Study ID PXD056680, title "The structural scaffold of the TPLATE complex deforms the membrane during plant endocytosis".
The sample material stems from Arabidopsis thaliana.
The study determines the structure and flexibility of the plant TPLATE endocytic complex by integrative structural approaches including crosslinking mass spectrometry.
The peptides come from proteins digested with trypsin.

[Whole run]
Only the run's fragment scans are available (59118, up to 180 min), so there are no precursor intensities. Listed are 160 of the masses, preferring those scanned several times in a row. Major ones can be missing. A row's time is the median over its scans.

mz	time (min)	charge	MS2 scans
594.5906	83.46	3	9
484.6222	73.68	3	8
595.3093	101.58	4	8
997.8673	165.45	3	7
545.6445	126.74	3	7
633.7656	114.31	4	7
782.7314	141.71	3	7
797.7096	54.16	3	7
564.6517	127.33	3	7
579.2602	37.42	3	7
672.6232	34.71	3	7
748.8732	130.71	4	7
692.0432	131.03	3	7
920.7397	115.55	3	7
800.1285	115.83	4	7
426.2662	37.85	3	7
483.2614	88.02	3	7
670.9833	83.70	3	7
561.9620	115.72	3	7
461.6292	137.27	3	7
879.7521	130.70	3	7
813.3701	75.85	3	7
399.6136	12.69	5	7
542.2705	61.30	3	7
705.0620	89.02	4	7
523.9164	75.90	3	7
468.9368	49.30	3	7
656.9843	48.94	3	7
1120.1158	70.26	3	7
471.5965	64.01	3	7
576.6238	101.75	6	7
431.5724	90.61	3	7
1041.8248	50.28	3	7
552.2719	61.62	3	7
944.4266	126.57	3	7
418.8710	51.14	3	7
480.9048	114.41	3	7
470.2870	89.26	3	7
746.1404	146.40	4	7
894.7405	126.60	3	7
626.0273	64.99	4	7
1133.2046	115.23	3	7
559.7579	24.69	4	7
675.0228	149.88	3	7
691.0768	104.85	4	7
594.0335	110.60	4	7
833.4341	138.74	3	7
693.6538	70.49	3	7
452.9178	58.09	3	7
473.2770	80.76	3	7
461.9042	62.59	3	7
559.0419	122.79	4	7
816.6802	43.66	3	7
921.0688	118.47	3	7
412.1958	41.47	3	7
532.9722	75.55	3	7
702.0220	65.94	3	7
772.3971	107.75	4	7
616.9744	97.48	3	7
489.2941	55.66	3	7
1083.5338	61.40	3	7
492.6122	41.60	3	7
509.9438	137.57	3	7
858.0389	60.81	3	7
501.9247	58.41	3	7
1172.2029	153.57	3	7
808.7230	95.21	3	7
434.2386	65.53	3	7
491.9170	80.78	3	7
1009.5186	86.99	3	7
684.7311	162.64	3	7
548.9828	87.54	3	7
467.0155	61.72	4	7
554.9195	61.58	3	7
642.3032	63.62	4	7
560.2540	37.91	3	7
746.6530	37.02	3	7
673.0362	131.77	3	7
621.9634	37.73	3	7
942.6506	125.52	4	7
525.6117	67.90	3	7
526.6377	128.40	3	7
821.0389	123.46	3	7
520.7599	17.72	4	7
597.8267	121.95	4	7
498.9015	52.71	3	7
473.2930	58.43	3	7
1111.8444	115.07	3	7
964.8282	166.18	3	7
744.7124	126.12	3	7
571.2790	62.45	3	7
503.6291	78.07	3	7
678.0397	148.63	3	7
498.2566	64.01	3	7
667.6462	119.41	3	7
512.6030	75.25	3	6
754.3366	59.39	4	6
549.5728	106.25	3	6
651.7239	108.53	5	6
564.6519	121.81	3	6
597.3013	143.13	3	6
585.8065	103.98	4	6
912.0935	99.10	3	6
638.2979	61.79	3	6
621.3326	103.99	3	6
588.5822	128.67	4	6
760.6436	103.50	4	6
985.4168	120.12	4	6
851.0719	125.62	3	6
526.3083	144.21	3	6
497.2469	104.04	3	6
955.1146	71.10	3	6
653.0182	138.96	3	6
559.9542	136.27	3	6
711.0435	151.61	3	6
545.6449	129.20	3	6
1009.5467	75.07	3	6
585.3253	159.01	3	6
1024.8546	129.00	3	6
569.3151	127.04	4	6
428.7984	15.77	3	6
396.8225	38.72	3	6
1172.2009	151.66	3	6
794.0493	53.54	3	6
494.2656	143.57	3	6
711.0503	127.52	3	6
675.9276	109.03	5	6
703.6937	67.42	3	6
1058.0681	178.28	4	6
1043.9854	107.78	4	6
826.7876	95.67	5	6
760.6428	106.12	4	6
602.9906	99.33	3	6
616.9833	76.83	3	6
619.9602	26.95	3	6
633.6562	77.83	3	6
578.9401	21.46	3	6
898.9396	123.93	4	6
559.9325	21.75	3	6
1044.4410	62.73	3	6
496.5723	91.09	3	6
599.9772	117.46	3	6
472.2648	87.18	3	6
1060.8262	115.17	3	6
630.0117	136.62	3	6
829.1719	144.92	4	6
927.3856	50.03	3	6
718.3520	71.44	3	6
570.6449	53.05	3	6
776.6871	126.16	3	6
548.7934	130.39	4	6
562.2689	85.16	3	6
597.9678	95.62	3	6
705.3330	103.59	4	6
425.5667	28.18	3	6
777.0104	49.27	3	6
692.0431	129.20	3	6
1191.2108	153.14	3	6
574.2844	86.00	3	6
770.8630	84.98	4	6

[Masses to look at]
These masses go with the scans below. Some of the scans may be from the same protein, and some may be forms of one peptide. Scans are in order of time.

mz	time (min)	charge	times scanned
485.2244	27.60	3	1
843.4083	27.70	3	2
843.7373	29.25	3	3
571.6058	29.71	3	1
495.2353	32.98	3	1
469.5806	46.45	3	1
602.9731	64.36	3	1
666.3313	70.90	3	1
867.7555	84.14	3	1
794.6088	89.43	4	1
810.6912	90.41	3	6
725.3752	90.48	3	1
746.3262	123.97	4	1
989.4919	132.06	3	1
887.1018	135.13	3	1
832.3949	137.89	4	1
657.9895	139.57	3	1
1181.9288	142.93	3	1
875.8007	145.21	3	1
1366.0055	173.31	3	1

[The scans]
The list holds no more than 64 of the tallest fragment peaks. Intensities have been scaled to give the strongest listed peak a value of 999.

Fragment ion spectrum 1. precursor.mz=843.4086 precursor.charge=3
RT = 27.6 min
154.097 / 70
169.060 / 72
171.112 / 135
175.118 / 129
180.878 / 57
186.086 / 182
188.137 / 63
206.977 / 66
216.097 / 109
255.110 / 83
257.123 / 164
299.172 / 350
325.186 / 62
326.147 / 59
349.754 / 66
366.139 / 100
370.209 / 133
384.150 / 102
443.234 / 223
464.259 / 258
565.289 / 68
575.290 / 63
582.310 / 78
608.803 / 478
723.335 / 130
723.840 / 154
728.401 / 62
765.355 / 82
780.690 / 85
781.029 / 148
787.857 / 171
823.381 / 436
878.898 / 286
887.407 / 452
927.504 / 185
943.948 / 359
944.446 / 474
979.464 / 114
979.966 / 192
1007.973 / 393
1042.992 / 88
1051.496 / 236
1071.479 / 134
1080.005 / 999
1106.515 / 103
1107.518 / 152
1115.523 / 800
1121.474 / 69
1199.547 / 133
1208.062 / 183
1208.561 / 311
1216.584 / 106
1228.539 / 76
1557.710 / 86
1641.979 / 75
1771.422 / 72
Interpreted peaks:
175.12	y1
443.23	y4
927.50	y8
464.26	y8^2
565.29	y10^2
1216.58	y11
608.80	y11^2
723.34	y13^2
787.86	y14^2
823.38	y15^2
887.41	y16^2
943.95	y17^2
979.46	y18^2
1007.97	y19^2
1051.50	y20^2
1080.01	y21^2
1115.52	y22^2
1208.06	y24^2
171.11	b2
299.17	b3
370.21	b4
582.31	y5-17
878.90	y16-17^2
1042.99	y20-17^2
1071.48	y21-17^2
1106.52	y22-18^2
1199.55	y24-17^2
186.09	internal GQ
216.10	internal QS
257.12	internal GQA
723.84	y13^2 13C
944.45	y17^2 13C
979.97	y18^2 13C
1208.56	y24^2 13C
Suggested sequence: IGQAGSGALQAENDSSDQSIRPNGR (99%)
From: a variant or close relative of Transcription initiation factor TFIID subunit 5 (TAF5, Q6S7B0)

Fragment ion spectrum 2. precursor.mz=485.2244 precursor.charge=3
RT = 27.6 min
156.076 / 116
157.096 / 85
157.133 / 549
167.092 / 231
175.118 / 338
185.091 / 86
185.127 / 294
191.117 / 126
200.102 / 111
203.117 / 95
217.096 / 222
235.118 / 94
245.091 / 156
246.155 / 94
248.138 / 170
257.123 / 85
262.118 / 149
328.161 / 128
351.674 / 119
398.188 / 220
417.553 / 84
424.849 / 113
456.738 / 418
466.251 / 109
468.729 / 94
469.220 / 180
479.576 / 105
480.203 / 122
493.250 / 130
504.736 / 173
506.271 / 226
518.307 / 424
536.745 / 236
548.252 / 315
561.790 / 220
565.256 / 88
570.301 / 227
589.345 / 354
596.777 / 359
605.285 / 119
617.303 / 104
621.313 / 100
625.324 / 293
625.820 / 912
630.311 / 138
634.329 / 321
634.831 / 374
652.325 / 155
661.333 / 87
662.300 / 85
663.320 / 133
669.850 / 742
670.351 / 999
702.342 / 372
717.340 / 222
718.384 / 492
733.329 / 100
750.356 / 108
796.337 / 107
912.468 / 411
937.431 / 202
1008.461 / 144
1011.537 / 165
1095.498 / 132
Interpreted peaks:
175.12	y1
493.25	y4
630.31	y5
717.34	y6
937.43	y8
469.22	y8^2
1008.46	y9
504.74	y9^2
1095.50	y10
548.25	y10^2
596.78	y11^2
398.19	y11^3
262.12	b2
245.09	b2-17
Suggested sequence: FNPSAGYSHNFGR (99%)
From: KH domain-containing protein HEN4 (HEN4, F4KDN0)

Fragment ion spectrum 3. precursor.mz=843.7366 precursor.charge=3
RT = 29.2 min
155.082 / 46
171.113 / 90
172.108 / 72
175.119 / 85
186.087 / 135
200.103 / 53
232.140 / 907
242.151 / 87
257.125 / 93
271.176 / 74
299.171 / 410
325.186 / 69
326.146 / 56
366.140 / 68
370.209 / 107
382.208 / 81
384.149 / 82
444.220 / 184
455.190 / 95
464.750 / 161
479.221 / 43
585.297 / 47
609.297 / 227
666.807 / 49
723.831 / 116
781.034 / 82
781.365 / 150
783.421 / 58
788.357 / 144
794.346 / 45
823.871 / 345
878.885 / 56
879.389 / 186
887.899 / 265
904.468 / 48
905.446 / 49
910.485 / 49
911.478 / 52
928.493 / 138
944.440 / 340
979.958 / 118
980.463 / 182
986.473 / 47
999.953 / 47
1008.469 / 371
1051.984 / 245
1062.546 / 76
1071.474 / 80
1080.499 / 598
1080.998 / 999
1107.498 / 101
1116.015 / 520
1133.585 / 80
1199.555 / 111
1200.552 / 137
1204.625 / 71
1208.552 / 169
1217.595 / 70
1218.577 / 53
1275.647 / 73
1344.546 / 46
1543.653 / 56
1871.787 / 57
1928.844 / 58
Against scan 1, this peptide measures about 0.98 Da heavier. Shared peaks include scan 1's b2, b3, b4 and y1. Moved by the same mass, divided by the ion's charge: that scan's y4 to 444.22, y8 to 928.49, y8^2 to 464.75, y11 to 1217.60, y11^2 to 609.30.
Interpreted peaks:
175.12	y1
232.14	y2
444.22	y4
928.49	y8
464.75	y8^2
1217.60	y11
609.30	y11^2
666.81	y12^2
723.83	y13^2
788.36	y14^2
823.87	y15^2
887.90	y16^2
944.44	y17^2
979.96	y18^2
1008.47	y19^2
1051.98	y20^2
1080.50	y21^2
1116.02	y22^2
1208.55	y24^2
171.11	b2
299.17	b3
370.21	b4
910.49	y8-18
911.48	y8-17
1200.55	y11-17
878.89	y16-18^2
879.39	y16-17^2
999.95	y19-17^2
1107.50	y22-17^2
271.18	a3
172.11	internal QA-28
186.09	internal GQ
200.10	internal QA
242.15	internal LQ
257.13	internal GQA
980.46	y18^2 13C
1081.00	y21^2 13C
Suggested sequence: IGQAGSGALQAENDSSDQSIRPN(deam)GR (99%)
From: a variant or close relative of Transcription initiation factor TFIID subunit 5 (TAF5, Q6S7B0)

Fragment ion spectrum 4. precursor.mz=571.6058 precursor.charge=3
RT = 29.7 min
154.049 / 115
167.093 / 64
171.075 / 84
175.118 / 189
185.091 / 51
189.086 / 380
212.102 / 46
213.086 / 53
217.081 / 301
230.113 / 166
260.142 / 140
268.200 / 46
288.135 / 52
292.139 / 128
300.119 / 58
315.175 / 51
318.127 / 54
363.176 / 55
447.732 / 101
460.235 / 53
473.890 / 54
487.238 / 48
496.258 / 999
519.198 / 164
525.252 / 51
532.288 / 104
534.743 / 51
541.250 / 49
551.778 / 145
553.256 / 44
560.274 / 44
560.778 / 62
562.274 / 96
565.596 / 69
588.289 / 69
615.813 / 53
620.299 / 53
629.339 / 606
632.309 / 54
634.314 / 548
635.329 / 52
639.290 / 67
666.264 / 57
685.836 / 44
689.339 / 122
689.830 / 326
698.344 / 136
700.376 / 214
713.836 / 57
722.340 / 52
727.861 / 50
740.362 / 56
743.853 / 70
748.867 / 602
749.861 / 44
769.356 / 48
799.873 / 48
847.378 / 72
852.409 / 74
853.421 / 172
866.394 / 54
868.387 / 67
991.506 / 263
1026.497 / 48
Interpreted peaks:
175.12	y1
532.29	y4
629.34	y5
315.18	y5^2
700.38	y6
447.73	y7^2
991.51	y8
496.26	y8^2
560.78	y9^2
634.31	y10^2
698.34	y11^2
748.87	y12^2
217.08	b2
318.13	b3
551.78	y9-18^2
689.34	y11-18^2
689.83	y11-17^2
300.12	b3-18
189.09	a2
565.60	precursor-18^3
212.10	internal TQ-18
230.11	internal TQ
292.14	internal PH(cam)
363.18	internal PH(cam)A
Suggested sequence: SETQFEPH(cam)APPPYR (90%)
From: Ricin B-like lectin EULS3 (EULS3, Q945P1)

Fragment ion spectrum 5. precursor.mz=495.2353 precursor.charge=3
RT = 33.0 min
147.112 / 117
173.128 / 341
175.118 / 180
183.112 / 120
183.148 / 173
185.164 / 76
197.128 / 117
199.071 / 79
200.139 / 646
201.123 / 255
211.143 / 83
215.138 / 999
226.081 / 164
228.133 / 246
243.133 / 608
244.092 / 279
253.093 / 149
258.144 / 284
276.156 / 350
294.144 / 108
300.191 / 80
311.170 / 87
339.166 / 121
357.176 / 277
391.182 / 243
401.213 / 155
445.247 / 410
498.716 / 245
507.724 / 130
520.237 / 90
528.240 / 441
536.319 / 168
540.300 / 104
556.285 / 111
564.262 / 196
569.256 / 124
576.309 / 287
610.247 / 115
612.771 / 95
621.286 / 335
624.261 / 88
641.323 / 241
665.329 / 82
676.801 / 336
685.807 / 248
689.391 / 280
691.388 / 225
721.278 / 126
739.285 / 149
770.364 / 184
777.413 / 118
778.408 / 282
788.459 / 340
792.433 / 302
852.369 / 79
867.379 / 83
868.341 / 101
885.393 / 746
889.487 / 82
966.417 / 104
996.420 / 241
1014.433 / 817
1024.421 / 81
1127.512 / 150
Interpreted peaks:
147.11	y1
276.16	y2
391.18	y3
528.24	y4
641.32	y5
770.36	y6
885.39	y7
1014.43	y8
507.72	y8^2
1127.51	y9
564.26	y9^2
621.29	y10^2
685.81	y11^2
243.13	b2
357.18	b3
258.14	y2-18
867.38	y7-18
996.42	y8-18
498.72	y8-18^2
612.77	y10-17^2
676.80	y11-18^2
339.17	b3-18
215.14	a2
200.14	internal NL-28
226.08	internal EN-18
228.13	internal NL
244.09	internal EN
253.09	internal HD
Suggested sequence: IENLEDELHDEK (99%)
From: Filament-like plant protein 4 (FPP4, Q0WSY2)

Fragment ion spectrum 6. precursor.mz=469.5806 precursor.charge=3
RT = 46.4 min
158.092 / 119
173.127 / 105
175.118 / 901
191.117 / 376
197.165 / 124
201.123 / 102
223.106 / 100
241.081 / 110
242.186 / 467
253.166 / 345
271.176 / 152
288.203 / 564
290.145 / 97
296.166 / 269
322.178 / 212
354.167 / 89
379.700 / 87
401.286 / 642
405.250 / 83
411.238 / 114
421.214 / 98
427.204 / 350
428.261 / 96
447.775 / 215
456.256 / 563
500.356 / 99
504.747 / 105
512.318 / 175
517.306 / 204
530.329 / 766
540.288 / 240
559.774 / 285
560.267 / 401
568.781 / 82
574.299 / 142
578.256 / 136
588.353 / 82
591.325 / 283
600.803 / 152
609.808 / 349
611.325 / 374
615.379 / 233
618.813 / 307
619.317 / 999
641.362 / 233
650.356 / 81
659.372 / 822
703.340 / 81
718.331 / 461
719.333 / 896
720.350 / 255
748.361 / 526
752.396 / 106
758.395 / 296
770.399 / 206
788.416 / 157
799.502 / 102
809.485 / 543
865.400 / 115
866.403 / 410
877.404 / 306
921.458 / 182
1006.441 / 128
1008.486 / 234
Interpreted peaks:
175.12	y1
288.20	y2
401.29	y3
530.33	y4
659.37	y5
788.42	y6
456.26	b4
619.32	b5
748.36	b6
877.40	b7
1006.44	b8
560.27	b9^2
158.09	y1-17
271.18	y2-17
512.32	y4-18
641.36	y5-18
770.40	y6-18
253.17	b2-17
428.26	a4
591.33	a5
Suggested sequence: RIGEYEEELLR (99%)
From: Filament-like plant protein 4 (FPP4, Q0WSY2)

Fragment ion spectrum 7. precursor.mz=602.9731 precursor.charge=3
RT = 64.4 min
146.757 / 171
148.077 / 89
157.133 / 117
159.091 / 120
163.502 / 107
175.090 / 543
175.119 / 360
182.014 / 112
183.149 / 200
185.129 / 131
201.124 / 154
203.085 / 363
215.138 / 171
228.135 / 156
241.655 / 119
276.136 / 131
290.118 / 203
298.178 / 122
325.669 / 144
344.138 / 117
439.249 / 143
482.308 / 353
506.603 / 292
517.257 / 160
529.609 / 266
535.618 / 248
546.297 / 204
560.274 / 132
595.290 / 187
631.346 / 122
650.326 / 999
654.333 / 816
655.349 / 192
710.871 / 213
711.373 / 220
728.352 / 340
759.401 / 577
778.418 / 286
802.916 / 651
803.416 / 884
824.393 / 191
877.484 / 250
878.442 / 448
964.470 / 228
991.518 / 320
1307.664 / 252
Interpreted peaks:
175.12	y1
650.33	y6
325.67	y6^2
778.42	y7
877.48	y8
439.25	y8^2
546.30	y10^2
1307.66	y12
654.33	y12^2
710.87	y13^2
759.40	y14^2
506.60	y14^3
802.92	y15^2
203.09	b2
290.12	b3
175.09	a2
201.12	internal IS
298.18	internal SPI
711.37	y13^2 13C
803.42	y15^2 13C
Suggested sequence: AMSPISEVDVKPGFSSR (99%)
From: Transcription factor bHLH122 (BHLH122, Q9C690)

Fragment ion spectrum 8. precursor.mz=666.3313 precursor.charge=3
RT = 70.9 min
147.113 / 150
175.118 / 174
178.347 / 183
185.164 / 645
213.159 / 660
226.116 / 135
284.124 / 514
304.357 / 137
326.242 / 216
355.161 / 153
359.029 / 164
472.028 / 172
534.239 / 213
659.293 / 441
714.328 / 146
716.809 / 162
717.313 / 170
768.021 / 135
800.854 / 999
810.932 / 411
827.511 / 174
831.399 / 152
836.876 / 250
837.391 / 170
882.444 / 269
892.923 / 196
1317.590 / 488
Interpreted peaks:
147.11	y1
1317.59	y10
659.29	y10^2
716.81	y11^2
800.85	y13^2
892.92	y15^2
213.16	b2
326.24	b3
185.16	a2
284.12	internal PAD
355.16	internal APAD
717.31	y11^2 13C
Suggested sequence: VILAPADPSDEAQH(cam)WYK (30%); or VILAPADPSDE(cam)AQHWYK (5%)
From: Ricin B-like lectin EULS3 (EULS3, Q945P1), if the peptide is right

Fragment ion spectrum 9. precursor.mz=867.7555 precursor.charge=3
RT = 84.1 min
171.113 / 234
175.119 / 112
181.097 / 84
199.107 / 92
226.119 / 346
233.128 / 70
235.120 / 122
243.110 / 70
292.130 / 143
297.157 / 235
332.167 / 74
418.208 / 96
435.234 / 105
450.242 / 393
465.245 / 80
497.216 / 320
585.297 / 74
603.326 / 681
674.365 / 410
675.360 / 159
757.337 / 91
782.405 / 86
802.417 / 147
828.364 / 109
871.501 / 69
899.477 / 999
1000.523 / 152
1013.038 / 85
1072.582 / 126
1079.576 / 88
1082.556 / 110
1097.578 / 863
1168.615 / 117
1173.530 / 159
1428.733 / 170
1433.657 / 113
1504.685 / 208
Interpreted peaks:
175.12	y1
435.23	y3
603.33	y5
674.37	y6
802.42	y7
899.48	y8
450.24	y8^2
1000.52	y9
1097.58	y10
1168.62	y11
1428.73	y13
171.11	b2
1173.53	b10
1433.66	b12
1504.69	b13
418.21	y3-17
1079.58	y10-18
181.10	internal PT-18
199.11	internal PT
226.12	internal QP
235.12	internal PH
292.13	internal YQ
297.16	internal PQA
465.25	internal PQAPA
497.22	internal PHFD
757.34	internal PHFDPY
Suggested sequence: GLYQSQPHFDPYAPTPQAPAPYR (99%)
From: Ricin B-like lectin EULS3 (EULS3, Q945P1)

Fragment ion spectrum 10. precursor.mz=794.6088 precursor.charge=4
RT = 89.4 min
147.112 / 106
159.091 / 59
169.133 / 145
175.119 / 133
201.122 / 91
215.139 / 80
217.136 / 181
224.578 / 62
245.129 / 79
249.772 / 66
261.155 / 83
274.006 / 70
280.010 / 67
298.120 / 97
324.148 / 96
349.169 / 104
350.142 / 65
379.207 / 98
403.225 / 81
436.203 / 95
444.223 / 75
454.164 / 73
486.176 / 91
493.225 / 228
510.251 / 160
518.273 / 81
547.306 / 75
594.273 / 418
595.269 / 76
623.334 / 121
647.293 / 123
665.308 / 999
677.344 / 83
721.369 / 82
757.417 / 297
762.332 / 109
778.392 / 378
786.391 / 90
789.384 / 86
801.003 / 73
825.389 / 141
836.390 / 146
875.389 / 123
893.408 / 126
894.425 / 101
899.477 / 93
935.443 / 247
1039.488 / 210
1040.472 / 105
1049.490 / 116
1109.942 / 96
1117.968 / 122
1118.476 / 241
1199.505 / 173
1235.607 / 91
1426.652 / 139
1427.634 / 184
Interpreted peaks:
147.11	y1
349.17	y3
436.20	y4
493.23	y5
594.27	y6
665.31	y7
778.39	y8
245.13	b2
510.25	b5
623.33	b6
825.39	b8
1039.49	b10
1199.51	b11
1426.65	b13
875.39	b15^2
1117.97	b19^2
647.29	y7-18
324.15	y7-18^2
217.14	a2
201.12	internal LS
379.21	internal AGHL
486.18	internal PNC(cam)N
159.09	immonium W
1118.48	b19^2 13C
Suggested sequence: IMAGHLSDVDC(cam)VQWHPNC(cam)NYIATGSSDK (99%)
From: Transcription initiation factor TFIID subunit 5 (TAF5, Q6S7B0)

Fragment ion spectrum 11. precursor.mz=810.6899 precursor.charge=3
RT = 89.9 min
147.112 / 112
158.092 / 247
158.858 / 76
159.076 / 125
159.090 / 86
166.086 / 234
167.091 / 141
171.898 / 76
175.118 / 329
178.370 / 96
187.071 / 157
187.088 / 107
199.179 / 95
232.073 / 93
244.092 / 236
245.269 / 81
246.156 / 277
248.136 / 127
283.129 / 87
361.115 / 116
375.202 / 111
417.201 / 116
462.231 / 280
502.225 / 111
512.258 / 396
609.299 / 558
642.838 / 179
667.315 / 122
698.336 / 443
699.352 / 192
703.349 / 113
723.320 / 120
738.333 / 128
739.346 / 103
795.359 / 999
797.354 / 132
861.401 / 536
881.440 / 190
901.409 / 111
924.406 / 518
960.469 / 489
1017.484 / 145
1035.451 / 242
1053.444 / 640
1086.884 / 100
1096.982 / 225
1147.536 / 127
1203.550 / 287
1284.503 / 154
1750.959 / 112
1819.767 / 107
Interpreted peaks: no ion series assigned
Suggested sequence: unidentified

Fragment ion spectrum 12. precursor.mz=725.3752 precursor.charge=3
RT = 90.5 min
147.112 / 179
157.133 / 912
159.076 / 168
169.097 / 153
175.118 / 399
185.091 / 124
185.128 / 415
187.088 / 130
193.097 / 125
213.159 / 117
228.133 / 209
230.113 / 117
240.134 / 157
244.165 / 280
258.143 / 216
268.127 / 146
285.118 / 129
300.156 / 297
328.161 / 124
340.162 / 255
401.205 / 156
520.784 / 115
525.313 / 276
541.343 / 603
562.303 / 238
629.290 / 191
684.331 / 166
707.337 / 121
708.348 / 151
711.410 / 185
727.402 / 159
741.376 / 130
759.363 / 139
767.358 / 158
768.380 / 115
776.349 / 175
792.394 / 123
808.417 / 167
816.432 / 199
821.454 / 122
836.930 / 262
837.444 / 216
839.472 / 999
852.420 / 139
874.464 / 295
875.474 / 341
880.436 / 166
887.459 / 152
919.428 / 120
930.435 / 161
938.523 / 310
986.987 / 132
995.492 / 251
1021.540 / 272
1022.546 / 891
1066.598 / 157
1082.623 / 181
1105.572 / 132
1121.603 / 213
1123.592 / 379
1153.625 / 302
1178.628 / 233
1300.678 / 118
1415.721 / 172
Interpreted peaks:
147.11	y1
525.31	y4
711.41	y6
839.47	y8
938.52	y9
1066.60	y10
1153.63	y11
1300.68	y12
1415.72	y13
808.42	y15^2
836.93	y16^2
887.46	y17^2
995.49	y19^2
185.13	b2
300.16	b3
401.21	b4
821.45	y8-18
986.99	y19-17^2
741.38	b8-18
157.13	a2
228.13	internal VGA
240.13	internal GTV-18
258.14	internal GTV
Suggested sequence: ALDTTGTVDFSQVGASVHQLK (99%)
From: Histidine-containing phosphotransfer protein 2 (AHP2, Q9ZNV8)

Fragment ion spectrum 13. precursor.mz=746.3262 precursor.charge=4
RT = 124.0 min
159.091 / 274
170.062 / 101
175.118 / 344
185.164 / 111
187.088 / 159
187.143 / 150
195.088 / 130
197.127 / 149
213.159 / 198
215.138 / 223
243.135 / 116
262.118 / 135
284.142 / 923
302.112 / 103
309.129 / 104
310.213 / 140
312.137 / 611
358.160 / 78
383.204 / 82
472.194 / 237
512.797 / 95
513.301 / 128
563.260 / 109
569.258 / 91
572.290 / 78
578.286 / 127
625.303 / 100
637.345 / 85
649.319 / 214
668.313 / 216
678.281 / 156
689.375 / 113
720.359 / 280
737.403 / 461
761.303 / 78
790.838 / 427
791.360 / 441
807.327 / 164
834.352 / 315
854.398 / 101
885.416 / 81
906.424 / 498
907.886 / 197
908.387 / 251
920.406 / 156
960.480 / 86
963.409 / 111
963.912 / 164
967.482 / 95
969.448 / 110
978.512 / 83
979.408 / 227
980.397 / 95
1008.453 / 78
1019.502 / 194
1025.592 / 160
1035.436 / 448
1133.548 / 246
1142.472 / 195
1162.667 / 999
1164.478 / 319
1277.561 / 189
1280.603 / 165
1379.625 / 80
Interpreted peaks:
175.12	y1
761.30	y6
979.41	y8
1142.47	y9
790.84	y13^2
834.35	y14^2
907.89	y15^2
195.09	b2
309.13	b3
472.19	b4
668.31	b6
854.40	b7
963.41	y16-17^2
159.09	immonium W
908.39	y15^2 13C
963.91	y16-17^2 13C
Suggested sequence: GHNYPVWDAQFSPFGHYFASC(cam)SHDR (99%)
From: Transcription initiation factor TFIID subunit 5 (TAF5, Q6S7B0)

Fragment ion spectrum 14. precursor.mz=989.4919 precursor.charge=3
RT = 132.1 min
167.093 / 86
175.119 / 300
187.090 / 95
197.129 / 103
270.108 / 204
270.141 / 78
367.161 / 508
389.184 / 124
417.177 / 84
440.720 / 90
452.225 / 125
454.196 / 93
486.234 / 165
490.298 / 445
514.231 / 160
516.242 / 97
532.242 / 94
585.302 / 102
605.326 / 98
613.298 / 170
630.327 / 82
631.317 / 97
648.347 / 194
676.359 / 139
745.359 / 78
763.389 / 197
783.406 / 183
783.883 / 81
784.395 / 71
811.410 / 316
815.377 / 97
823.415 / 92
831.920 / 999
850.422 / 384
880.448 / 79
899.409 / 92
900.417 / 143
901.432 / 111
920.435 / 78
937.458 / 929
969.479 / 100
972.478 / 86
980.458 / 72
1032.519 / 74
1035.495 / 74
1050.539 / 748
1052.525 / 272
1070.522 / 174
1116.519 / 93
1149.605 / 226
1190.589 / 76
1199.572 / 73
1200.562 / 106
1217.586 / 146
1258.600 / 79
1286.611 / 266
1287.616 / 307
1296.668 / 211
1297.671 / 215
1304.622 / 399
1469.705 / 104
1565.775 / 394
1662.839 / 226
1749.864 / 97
Interpreted peaks:
175.12	y1
490.30	y4
605.33	y5
676.36	y6
763.39	y7
850.42	y8
937.46	y9
1050.54	y10
1149.61	y11
1296.67	y12
1565.78	y15
1662.84	y16
831.92	y16^2
1749.86	y17
1286.61	y25^2
452.23	b5
648.35	b7
811.41	b8
969.48	b10
1070.52	b11
1217.59	b12
1304.62	b13
920.44	y9-17
1032.52	y10-18
823.42	y16-17^2
630.33	b7-18
440.72	b9-18^2
1052.53	b11-18
1199.57	b12-18
900.42	b18-18^2
197.13	internal PV
270.11	internal PGD
367.16	internal PPGD
417.18	internal PGDF
514.23	internal PPGDF
516.24	internal PGDFV
613.30	internal PPGDFV
1297.67	y12 13C
Suggested sequence: LGHSGPVYSATFSPPGDFVLSSSADTTIR (99%)
From: Transcription initiation factor TFIID subunit 5 (TAF5, Q6S7B0)

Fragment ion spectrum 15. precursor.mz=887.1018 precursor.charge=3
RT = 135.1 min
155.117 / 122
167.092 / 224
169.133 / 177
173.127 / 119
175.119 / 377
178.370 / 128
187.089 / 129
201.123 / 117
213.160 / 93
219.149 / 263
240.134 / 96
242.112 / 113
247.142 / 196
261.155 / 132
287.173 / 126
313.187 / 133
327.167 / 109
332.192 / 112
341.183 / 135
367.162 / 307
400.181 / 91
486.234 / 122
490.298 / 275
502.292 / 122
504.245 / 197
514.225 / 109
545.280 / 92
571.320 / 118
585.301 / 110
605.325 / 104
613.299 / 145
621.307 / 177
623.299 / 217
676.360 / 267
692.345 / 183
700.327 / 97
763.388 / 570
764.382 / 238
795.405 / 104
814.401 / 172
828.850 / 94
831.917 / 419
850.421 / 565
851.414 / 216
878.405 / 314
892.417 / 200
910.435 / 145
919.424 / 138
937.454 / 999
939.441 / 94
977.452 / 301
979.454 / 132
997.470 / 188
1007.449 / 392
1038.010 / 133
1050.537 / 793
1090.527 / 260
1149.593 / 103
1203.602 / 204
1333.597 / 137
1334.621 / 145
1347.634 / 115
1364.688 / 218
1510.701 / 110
Relative to scan 14, the neutral mass is about 307.17 Da lighter. Shared peaks include scan 14's y5, y6, y7, y8, y9, y10, y11 and y16^2. Shifted by that mass: that scan's b7 to 341.18 (b4 here), b8 to 504.25 (b5 here), b12 to 910.44 (b9 here), b13 to 997.47 (b10 here).
Interpreted peaks:
175.12	y1
490.30	y4
605.33	y5
676.36	y6
763.39	y7
850.42	y8
937.45	y9
1050.54	y10
1149.59	y11
831.92	y16^2
242.11	b3
341.18	b4
504.25	b5
910.44	b9
997.47	b10
1510.70	b15
486.23	b5-18
892.42	b9-18
979.45	b10-18
313.19	a4
173.13	internal LS-28
201.12	internal LS
213.16	internal VL
219.15	internal FV-28
247.14	internal FV
367.16	internal PPGD
514.23	internal PPGDF
613.30	internal PPGDFV
Suggested sequence: SGPVYSATFSPPGDFVLSSSADTTIR (99%)
From: Transcription initiation factor TFIID subunit 5 (TAF5, Q6S7B0)

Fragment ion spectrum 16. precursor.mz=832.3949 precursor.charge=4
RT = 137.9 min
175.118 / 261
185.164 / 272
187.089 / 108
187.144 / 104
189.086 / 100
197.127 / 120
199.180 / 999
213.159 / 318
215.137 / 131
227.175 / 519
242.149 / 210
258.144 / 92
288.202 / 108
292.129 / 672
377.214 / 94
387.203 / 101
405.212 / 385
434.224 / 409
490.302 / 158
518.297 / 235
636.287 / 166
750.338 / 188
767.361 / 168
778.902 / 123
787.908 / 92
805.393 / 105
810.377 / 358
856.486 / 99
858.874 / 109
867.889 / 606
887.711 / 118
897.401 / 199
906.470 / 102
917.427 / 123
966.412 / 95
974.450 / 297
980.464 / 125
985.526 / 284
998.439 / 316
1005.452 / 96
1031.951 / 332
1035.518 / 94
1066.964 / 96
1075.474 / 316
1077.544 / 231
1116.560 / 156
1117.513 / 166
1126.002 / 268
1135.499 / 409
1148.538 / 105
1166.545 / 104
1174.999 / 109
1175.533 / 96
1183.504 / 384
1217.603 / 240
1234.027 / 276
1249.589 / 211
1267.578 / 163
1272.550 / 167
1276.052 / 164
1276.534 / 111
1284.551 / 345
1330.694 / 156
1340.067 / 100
Interpreted peaks:
434.22	y4
636.29	y6
750.34	y7
897.40	y8
998.44	y9
1135.50	y10
1272.55	y11
810.38	y14^2
867.89	y15^2
917.43	y16^2
974.45	y17^2
1031.95	y18^2
1075.47	y19^2
1126.00	y20^2
1183.50	y21^2
1234.03	y22^2
1284.55	y23^2
227.18	b2
518.30	b5
258.14	y2-18
1117.51	y10-18
858.87	y15-18^2
1066.96	y19-17^2
1175.00	y21-17^2
1276.05	y23-17^2
1340.07	y24-17^2
199.18	a2
490.30	a5
189.09	internal TS
242.15	internal LQ
292.13	internal SGF
405.21	internal LSGF
Suggested sequence: ILSGFLQTTDTSDNVDSFLHHTFNSDGTEK (99%)
From: Transcription factor bHLH122 (BHLH122, Q9C690)

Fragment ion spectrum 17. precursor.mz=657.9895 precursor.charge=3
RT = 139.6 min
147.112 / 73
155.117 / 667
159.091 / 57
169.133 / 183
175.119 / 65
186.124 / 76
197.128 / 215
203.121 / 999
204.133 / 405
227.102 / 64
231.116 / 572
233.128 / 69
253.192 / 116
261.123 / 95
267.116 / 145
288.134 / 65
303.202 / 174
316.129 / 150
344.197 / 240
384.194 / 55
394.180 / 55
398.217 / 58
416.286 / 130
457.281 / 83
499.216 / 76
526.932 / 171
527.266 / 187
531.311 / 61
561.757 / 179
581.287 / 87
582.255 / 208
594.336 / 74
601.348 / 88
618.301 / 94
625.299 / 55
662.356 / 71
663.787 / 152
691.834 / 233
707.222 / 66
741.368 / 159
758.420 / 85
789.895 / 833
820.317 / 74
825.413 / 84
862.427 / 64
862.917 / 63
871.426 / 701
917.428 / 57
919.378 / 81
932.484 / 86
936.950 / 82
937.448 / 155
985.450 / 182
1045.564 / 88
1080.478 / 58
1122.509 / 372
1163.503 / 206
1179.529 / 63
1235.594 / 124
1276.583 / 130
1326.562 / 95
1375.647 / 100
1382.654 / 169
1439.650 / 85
Interpreted peaks:
147.11	y1
204.13	y2
303.20	y3
416.29	y4
531.31	y5
662.36	y6
825.41	y7
985.45	y8
1122.51	y9
561.76	y9^2
1235.59	y10
618.30	y10^2
1382.65	y11
691.83	y11^2
741.37	y12^2
789.90	y13^2
526.93	y13^3
871.43	y14^2
581.29	y14^3
936.95	y15^2
231.12	b2
394.18	b3
186.12	y2-18
862.43	y14-18^2
862.92	y14-17^2
203.12	a2
169.13	internal PV-28
197.13	internal PV
233.13	internal YP-28
261.12	internal YP
344.20	internal PVF
398.22	internal FIH
457.28	internal PVFI
594.34	internal PVFIH
527.27	y13^3 13C
937.45	y15^2 13C
Suggested sequence: VMYPVFIHC(cam)YMDLVGK (99%)
From: Transcription initiation factor TFIID subunit 5 (TAF5, Q6S7B0)

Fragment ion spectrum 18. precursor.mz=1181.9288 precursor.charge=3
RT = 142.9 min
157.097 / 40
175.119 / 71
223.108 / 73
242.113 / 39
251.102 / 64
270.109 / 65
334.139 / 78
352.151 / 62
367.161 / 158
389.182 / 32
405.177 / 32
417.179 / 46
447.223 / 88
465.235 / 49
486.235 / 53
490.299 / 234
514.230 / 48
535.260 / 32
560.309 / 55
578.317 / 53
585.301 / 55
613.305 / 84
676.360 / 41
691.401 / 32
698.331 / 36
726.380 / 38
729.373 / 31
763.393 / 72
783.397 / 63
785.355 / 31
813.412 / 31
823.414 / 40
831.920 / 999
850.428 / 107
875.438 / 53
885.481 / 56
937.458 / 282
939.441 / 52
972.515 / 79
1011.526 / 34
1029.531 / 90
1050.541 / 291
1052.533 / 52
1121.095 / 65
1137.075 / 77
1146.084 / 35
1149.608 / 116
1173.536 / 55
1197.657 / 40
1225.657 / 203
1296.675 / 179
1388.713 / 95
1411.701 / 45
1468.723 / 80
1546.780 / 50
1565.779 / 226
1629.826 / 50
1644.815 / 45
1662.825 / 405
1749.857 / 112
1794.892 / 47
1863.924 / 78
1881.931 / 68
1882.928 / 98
Compared with scan 14, the neutral mass is about 577.31 Da heavier. The peaks in common include that scan's y9, y10, y11, y12, y15, y16, y16^2 and y17. Moved by the same mass: scan 14's b5 to 1029.53 (b10 here), b7 to 1225.66 (b12 here), b8 to 1388.71 (b13 here), b10 to 1546.78 (b15 here), b12 to 1794.89 (b17 here).
Interpreted peaks:
175.12	y1
490.30	y4
676.36	y6
763.39	y7
850.43	y8
937.46	y9
1050.54	y10
1149.61	y11
1296.68	y12
1411.70	y13
1468.72	y14
1565.78	y15
783.40	y15^2
1662.83	y16
831.92	y16^2
1749.86	y17
875.44	y17^2
251.10	b2
352.15	b3
465.24	b4
578.32	b5
691.40	b6
885.48	b8
972.52	b9
1029.53	b10
1225.66	b12
1388.71	b13
1546.78	b15
1794.89	b17
1881.93	b18
1644.82	y16-18
823.41	y16-17^2
334.14	b3-18
447.22	b4-18
560.31	b5-18
1011.53	b10-18
729.37	b14-18^2
1629.83	b16-18
1863.92	b18-18
223.11	a2
1197.66	a12
242.11	internal SGP
270.11	internal PGD
367.16	internal PPGD
417.18	internal PGDF
514.23	internal PPGDF
1882.93	b18 13C
Suggested sequence: SYTLLLGHSGPVYSATFSPPGDFVLSSSADTTIR (99%)
From: Transcription initiation factor TFIID subunit 5 (TAF5, Q6S7B0)

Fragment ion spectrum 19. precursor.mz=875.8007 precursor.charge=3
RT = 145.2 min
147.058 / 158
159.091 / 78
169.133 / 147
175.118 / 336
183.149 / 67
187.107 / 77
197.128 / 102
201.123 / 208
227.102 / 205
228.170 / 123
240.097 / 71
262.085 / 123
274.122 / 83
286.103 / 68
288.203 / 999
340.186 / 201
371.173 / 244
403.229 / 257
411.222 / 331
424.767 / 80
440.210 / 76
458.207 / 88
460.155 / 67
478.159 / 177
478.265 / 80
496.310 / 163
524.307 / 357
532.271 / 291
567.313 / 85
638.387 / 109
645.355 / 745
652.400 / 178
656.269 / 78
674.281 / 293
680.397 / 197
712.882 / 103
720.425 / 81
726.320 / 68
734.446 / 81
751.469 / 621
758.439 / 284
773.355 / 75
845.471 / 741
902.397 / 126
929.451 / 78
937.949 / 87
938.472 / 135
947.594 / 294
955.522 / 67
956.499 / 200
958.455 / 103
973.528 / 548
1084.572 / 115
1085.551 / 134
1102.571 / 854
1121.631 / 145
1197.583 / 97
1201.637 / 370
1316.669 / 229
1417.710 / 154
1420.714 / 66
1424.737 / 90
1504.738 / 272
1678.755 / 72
Interpreted peaks: no ion series assigned
Suggested sequence: no peptide assigned

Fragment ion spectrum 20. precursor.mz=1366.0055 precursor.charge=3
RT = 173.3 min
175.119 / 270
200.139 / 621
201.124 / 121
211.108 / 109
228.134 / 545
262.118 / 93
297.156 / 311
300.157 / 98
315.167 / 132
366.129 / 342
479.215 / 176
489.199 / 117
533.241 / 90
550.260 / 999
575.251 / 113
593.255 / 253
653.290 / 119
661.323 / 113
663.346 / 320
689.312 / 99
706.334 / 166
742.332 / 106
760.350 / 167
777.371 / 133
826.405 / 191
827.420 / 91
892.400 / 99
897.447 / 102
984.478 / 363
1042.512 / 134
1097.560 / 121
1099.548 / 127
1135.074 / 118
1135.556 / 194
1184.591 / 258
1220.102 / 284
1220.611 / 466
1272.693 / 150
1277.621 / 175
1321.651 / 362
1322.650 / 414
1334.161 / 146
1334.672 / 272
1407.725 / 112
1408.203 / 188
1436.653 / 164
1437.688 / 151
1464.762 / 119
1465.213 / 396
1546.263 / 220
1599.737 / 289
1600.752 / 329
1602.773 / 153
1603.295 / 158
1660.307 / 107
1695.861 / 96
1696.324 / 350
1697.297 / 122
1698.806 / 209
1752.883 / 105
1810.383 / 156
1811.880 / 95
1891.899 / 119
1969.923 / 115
Interpreted peaks:
175.12	y1
550.26	y4
663.35	y5
826.41	y6
897.45	y7
984.48	y8
1097.56	y9
1184.59	y10
1321.65	y11
661.32	y11^2
1436.65	y12
1599.74	y13
1698.81	y14
1811.88	y15
1099.55	y19^2
1135.07	y20^2
1220.10	y22^2
1277.62	y23^2
1334.16	y24^2
1407.73	y25^2
1546.26	y27^2
1602.77	y28^2
1660.31	y29^2
228.13	b2
315.17	b3
593.26	b5
706.33	b6
777.37	b7
892.40	b8
533.24	y4-17
211.11	b2-17
297.16	b3-18
575.25	b5-18
689.31	b6-17
760.35	b7-17
200.14	a2
201.12	internal IS
262.12	internal NF
300.16	internal DIA
366.13	internal SYD
479.22	internal ISYD
1220.61	y22^2 13C
1322.65	y11 13C
1334.67	y24^2 13C
1600.75	y13 13C
Suggested sequence: NISYDIADLYNFIDGLADLSALVYDHSISAYLPYDR (99%)
From: Enhancer of rudimentary homolog (At5g10810, Q96319)

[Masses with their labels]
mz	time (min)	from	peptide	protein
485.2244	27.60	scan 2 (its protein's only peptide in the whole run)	FNPSAGYSHNFGR	HEN4 (rests on one peptide)
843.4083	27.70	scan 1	IGQAGSGALQAENDSSDQSIRPNGR	a variant or close relative of TAF5
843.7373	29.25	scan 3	IGQAGSGALQAENDSSDQSIRPN(deam)GR	a variant or close relative of TAF5
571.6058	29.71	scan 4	SETQFEPH(cam)APPPYR	EULS3
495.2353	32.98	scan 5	IENLEDELHDEK	FPP4
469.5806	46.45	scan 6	RIGEYEEELLR	FPP4
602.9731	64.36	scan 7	AMSPISEVDVKPGFSSR	BHLH122
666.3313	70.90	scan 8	VILAPADPSDEAQH(cam)WYK (only a guess)	EULS3, if the peptide is right
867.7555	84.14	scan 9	GLYQSQPHFDPYAPTPQAPAPYR	EULS3
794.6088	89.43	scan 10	IMAGHLSDVDC(cam)VQWHPNC(cam)NYIATGSSDK	TAF5
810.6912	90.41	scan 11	not assigned	-
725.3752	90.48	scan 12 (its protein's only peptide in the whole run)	ALDTTGTVDFSQVGASVHQLK	AHP2 (rests on one peptide)
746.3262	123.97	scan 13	GHNYPVWDAQFSPFGHYFASC(cam)SHDR	TAF5
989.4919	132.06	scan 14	LGHSGPVYSATFSPPGDFVLSSSADTTIR	TAF5
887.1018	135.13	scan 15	SGPVYSATFSPPGDFVLSSSADTTIR	TAF5
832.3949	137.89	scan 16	ILSGFLQTTDTSDNVDSFLHHTFNSDGTEK	BHLH122
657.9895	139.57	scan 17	VMYPVFIHC(cam)YMDLVGK	TAF5
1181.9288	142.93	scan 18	SYTLLLGHSGPVYSATFSPPGDFVLSSSADTTIR	TAF5
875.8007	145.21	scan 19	not assigned	-
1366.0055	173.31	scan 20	NISYDIADLYNFIDGLADLSALVYDHSISAYLPYDR	At5g10810

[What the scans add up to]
- Scans 1, 3, 10, 13, 14, 15, 17 and 18: 7 peptides of Transcription initiation factor TFIID subunit 5 (TAF5, Q6S7B0) or of its close relatives.
- Scans 4 and 9: 2 peptides of Ricin B-like lectin EULS3 (EULS3, Q945P1). These scans cover residues 38-74 of its 317 residues. Scan 8 may belong here too.
- Scans 5 and 6: 2 peptides of Filament-like plant protein 4 (FPP4, Q0WSY2). These scans cover residues 174-184 and 815-826 of its 982 residues.
- Scans 7 and 16: 2 peptides of Transcription factor bHLH122 (BHLH122, Q9C690). These scans cover residues 58-87 and 211-227 of its 379 residues.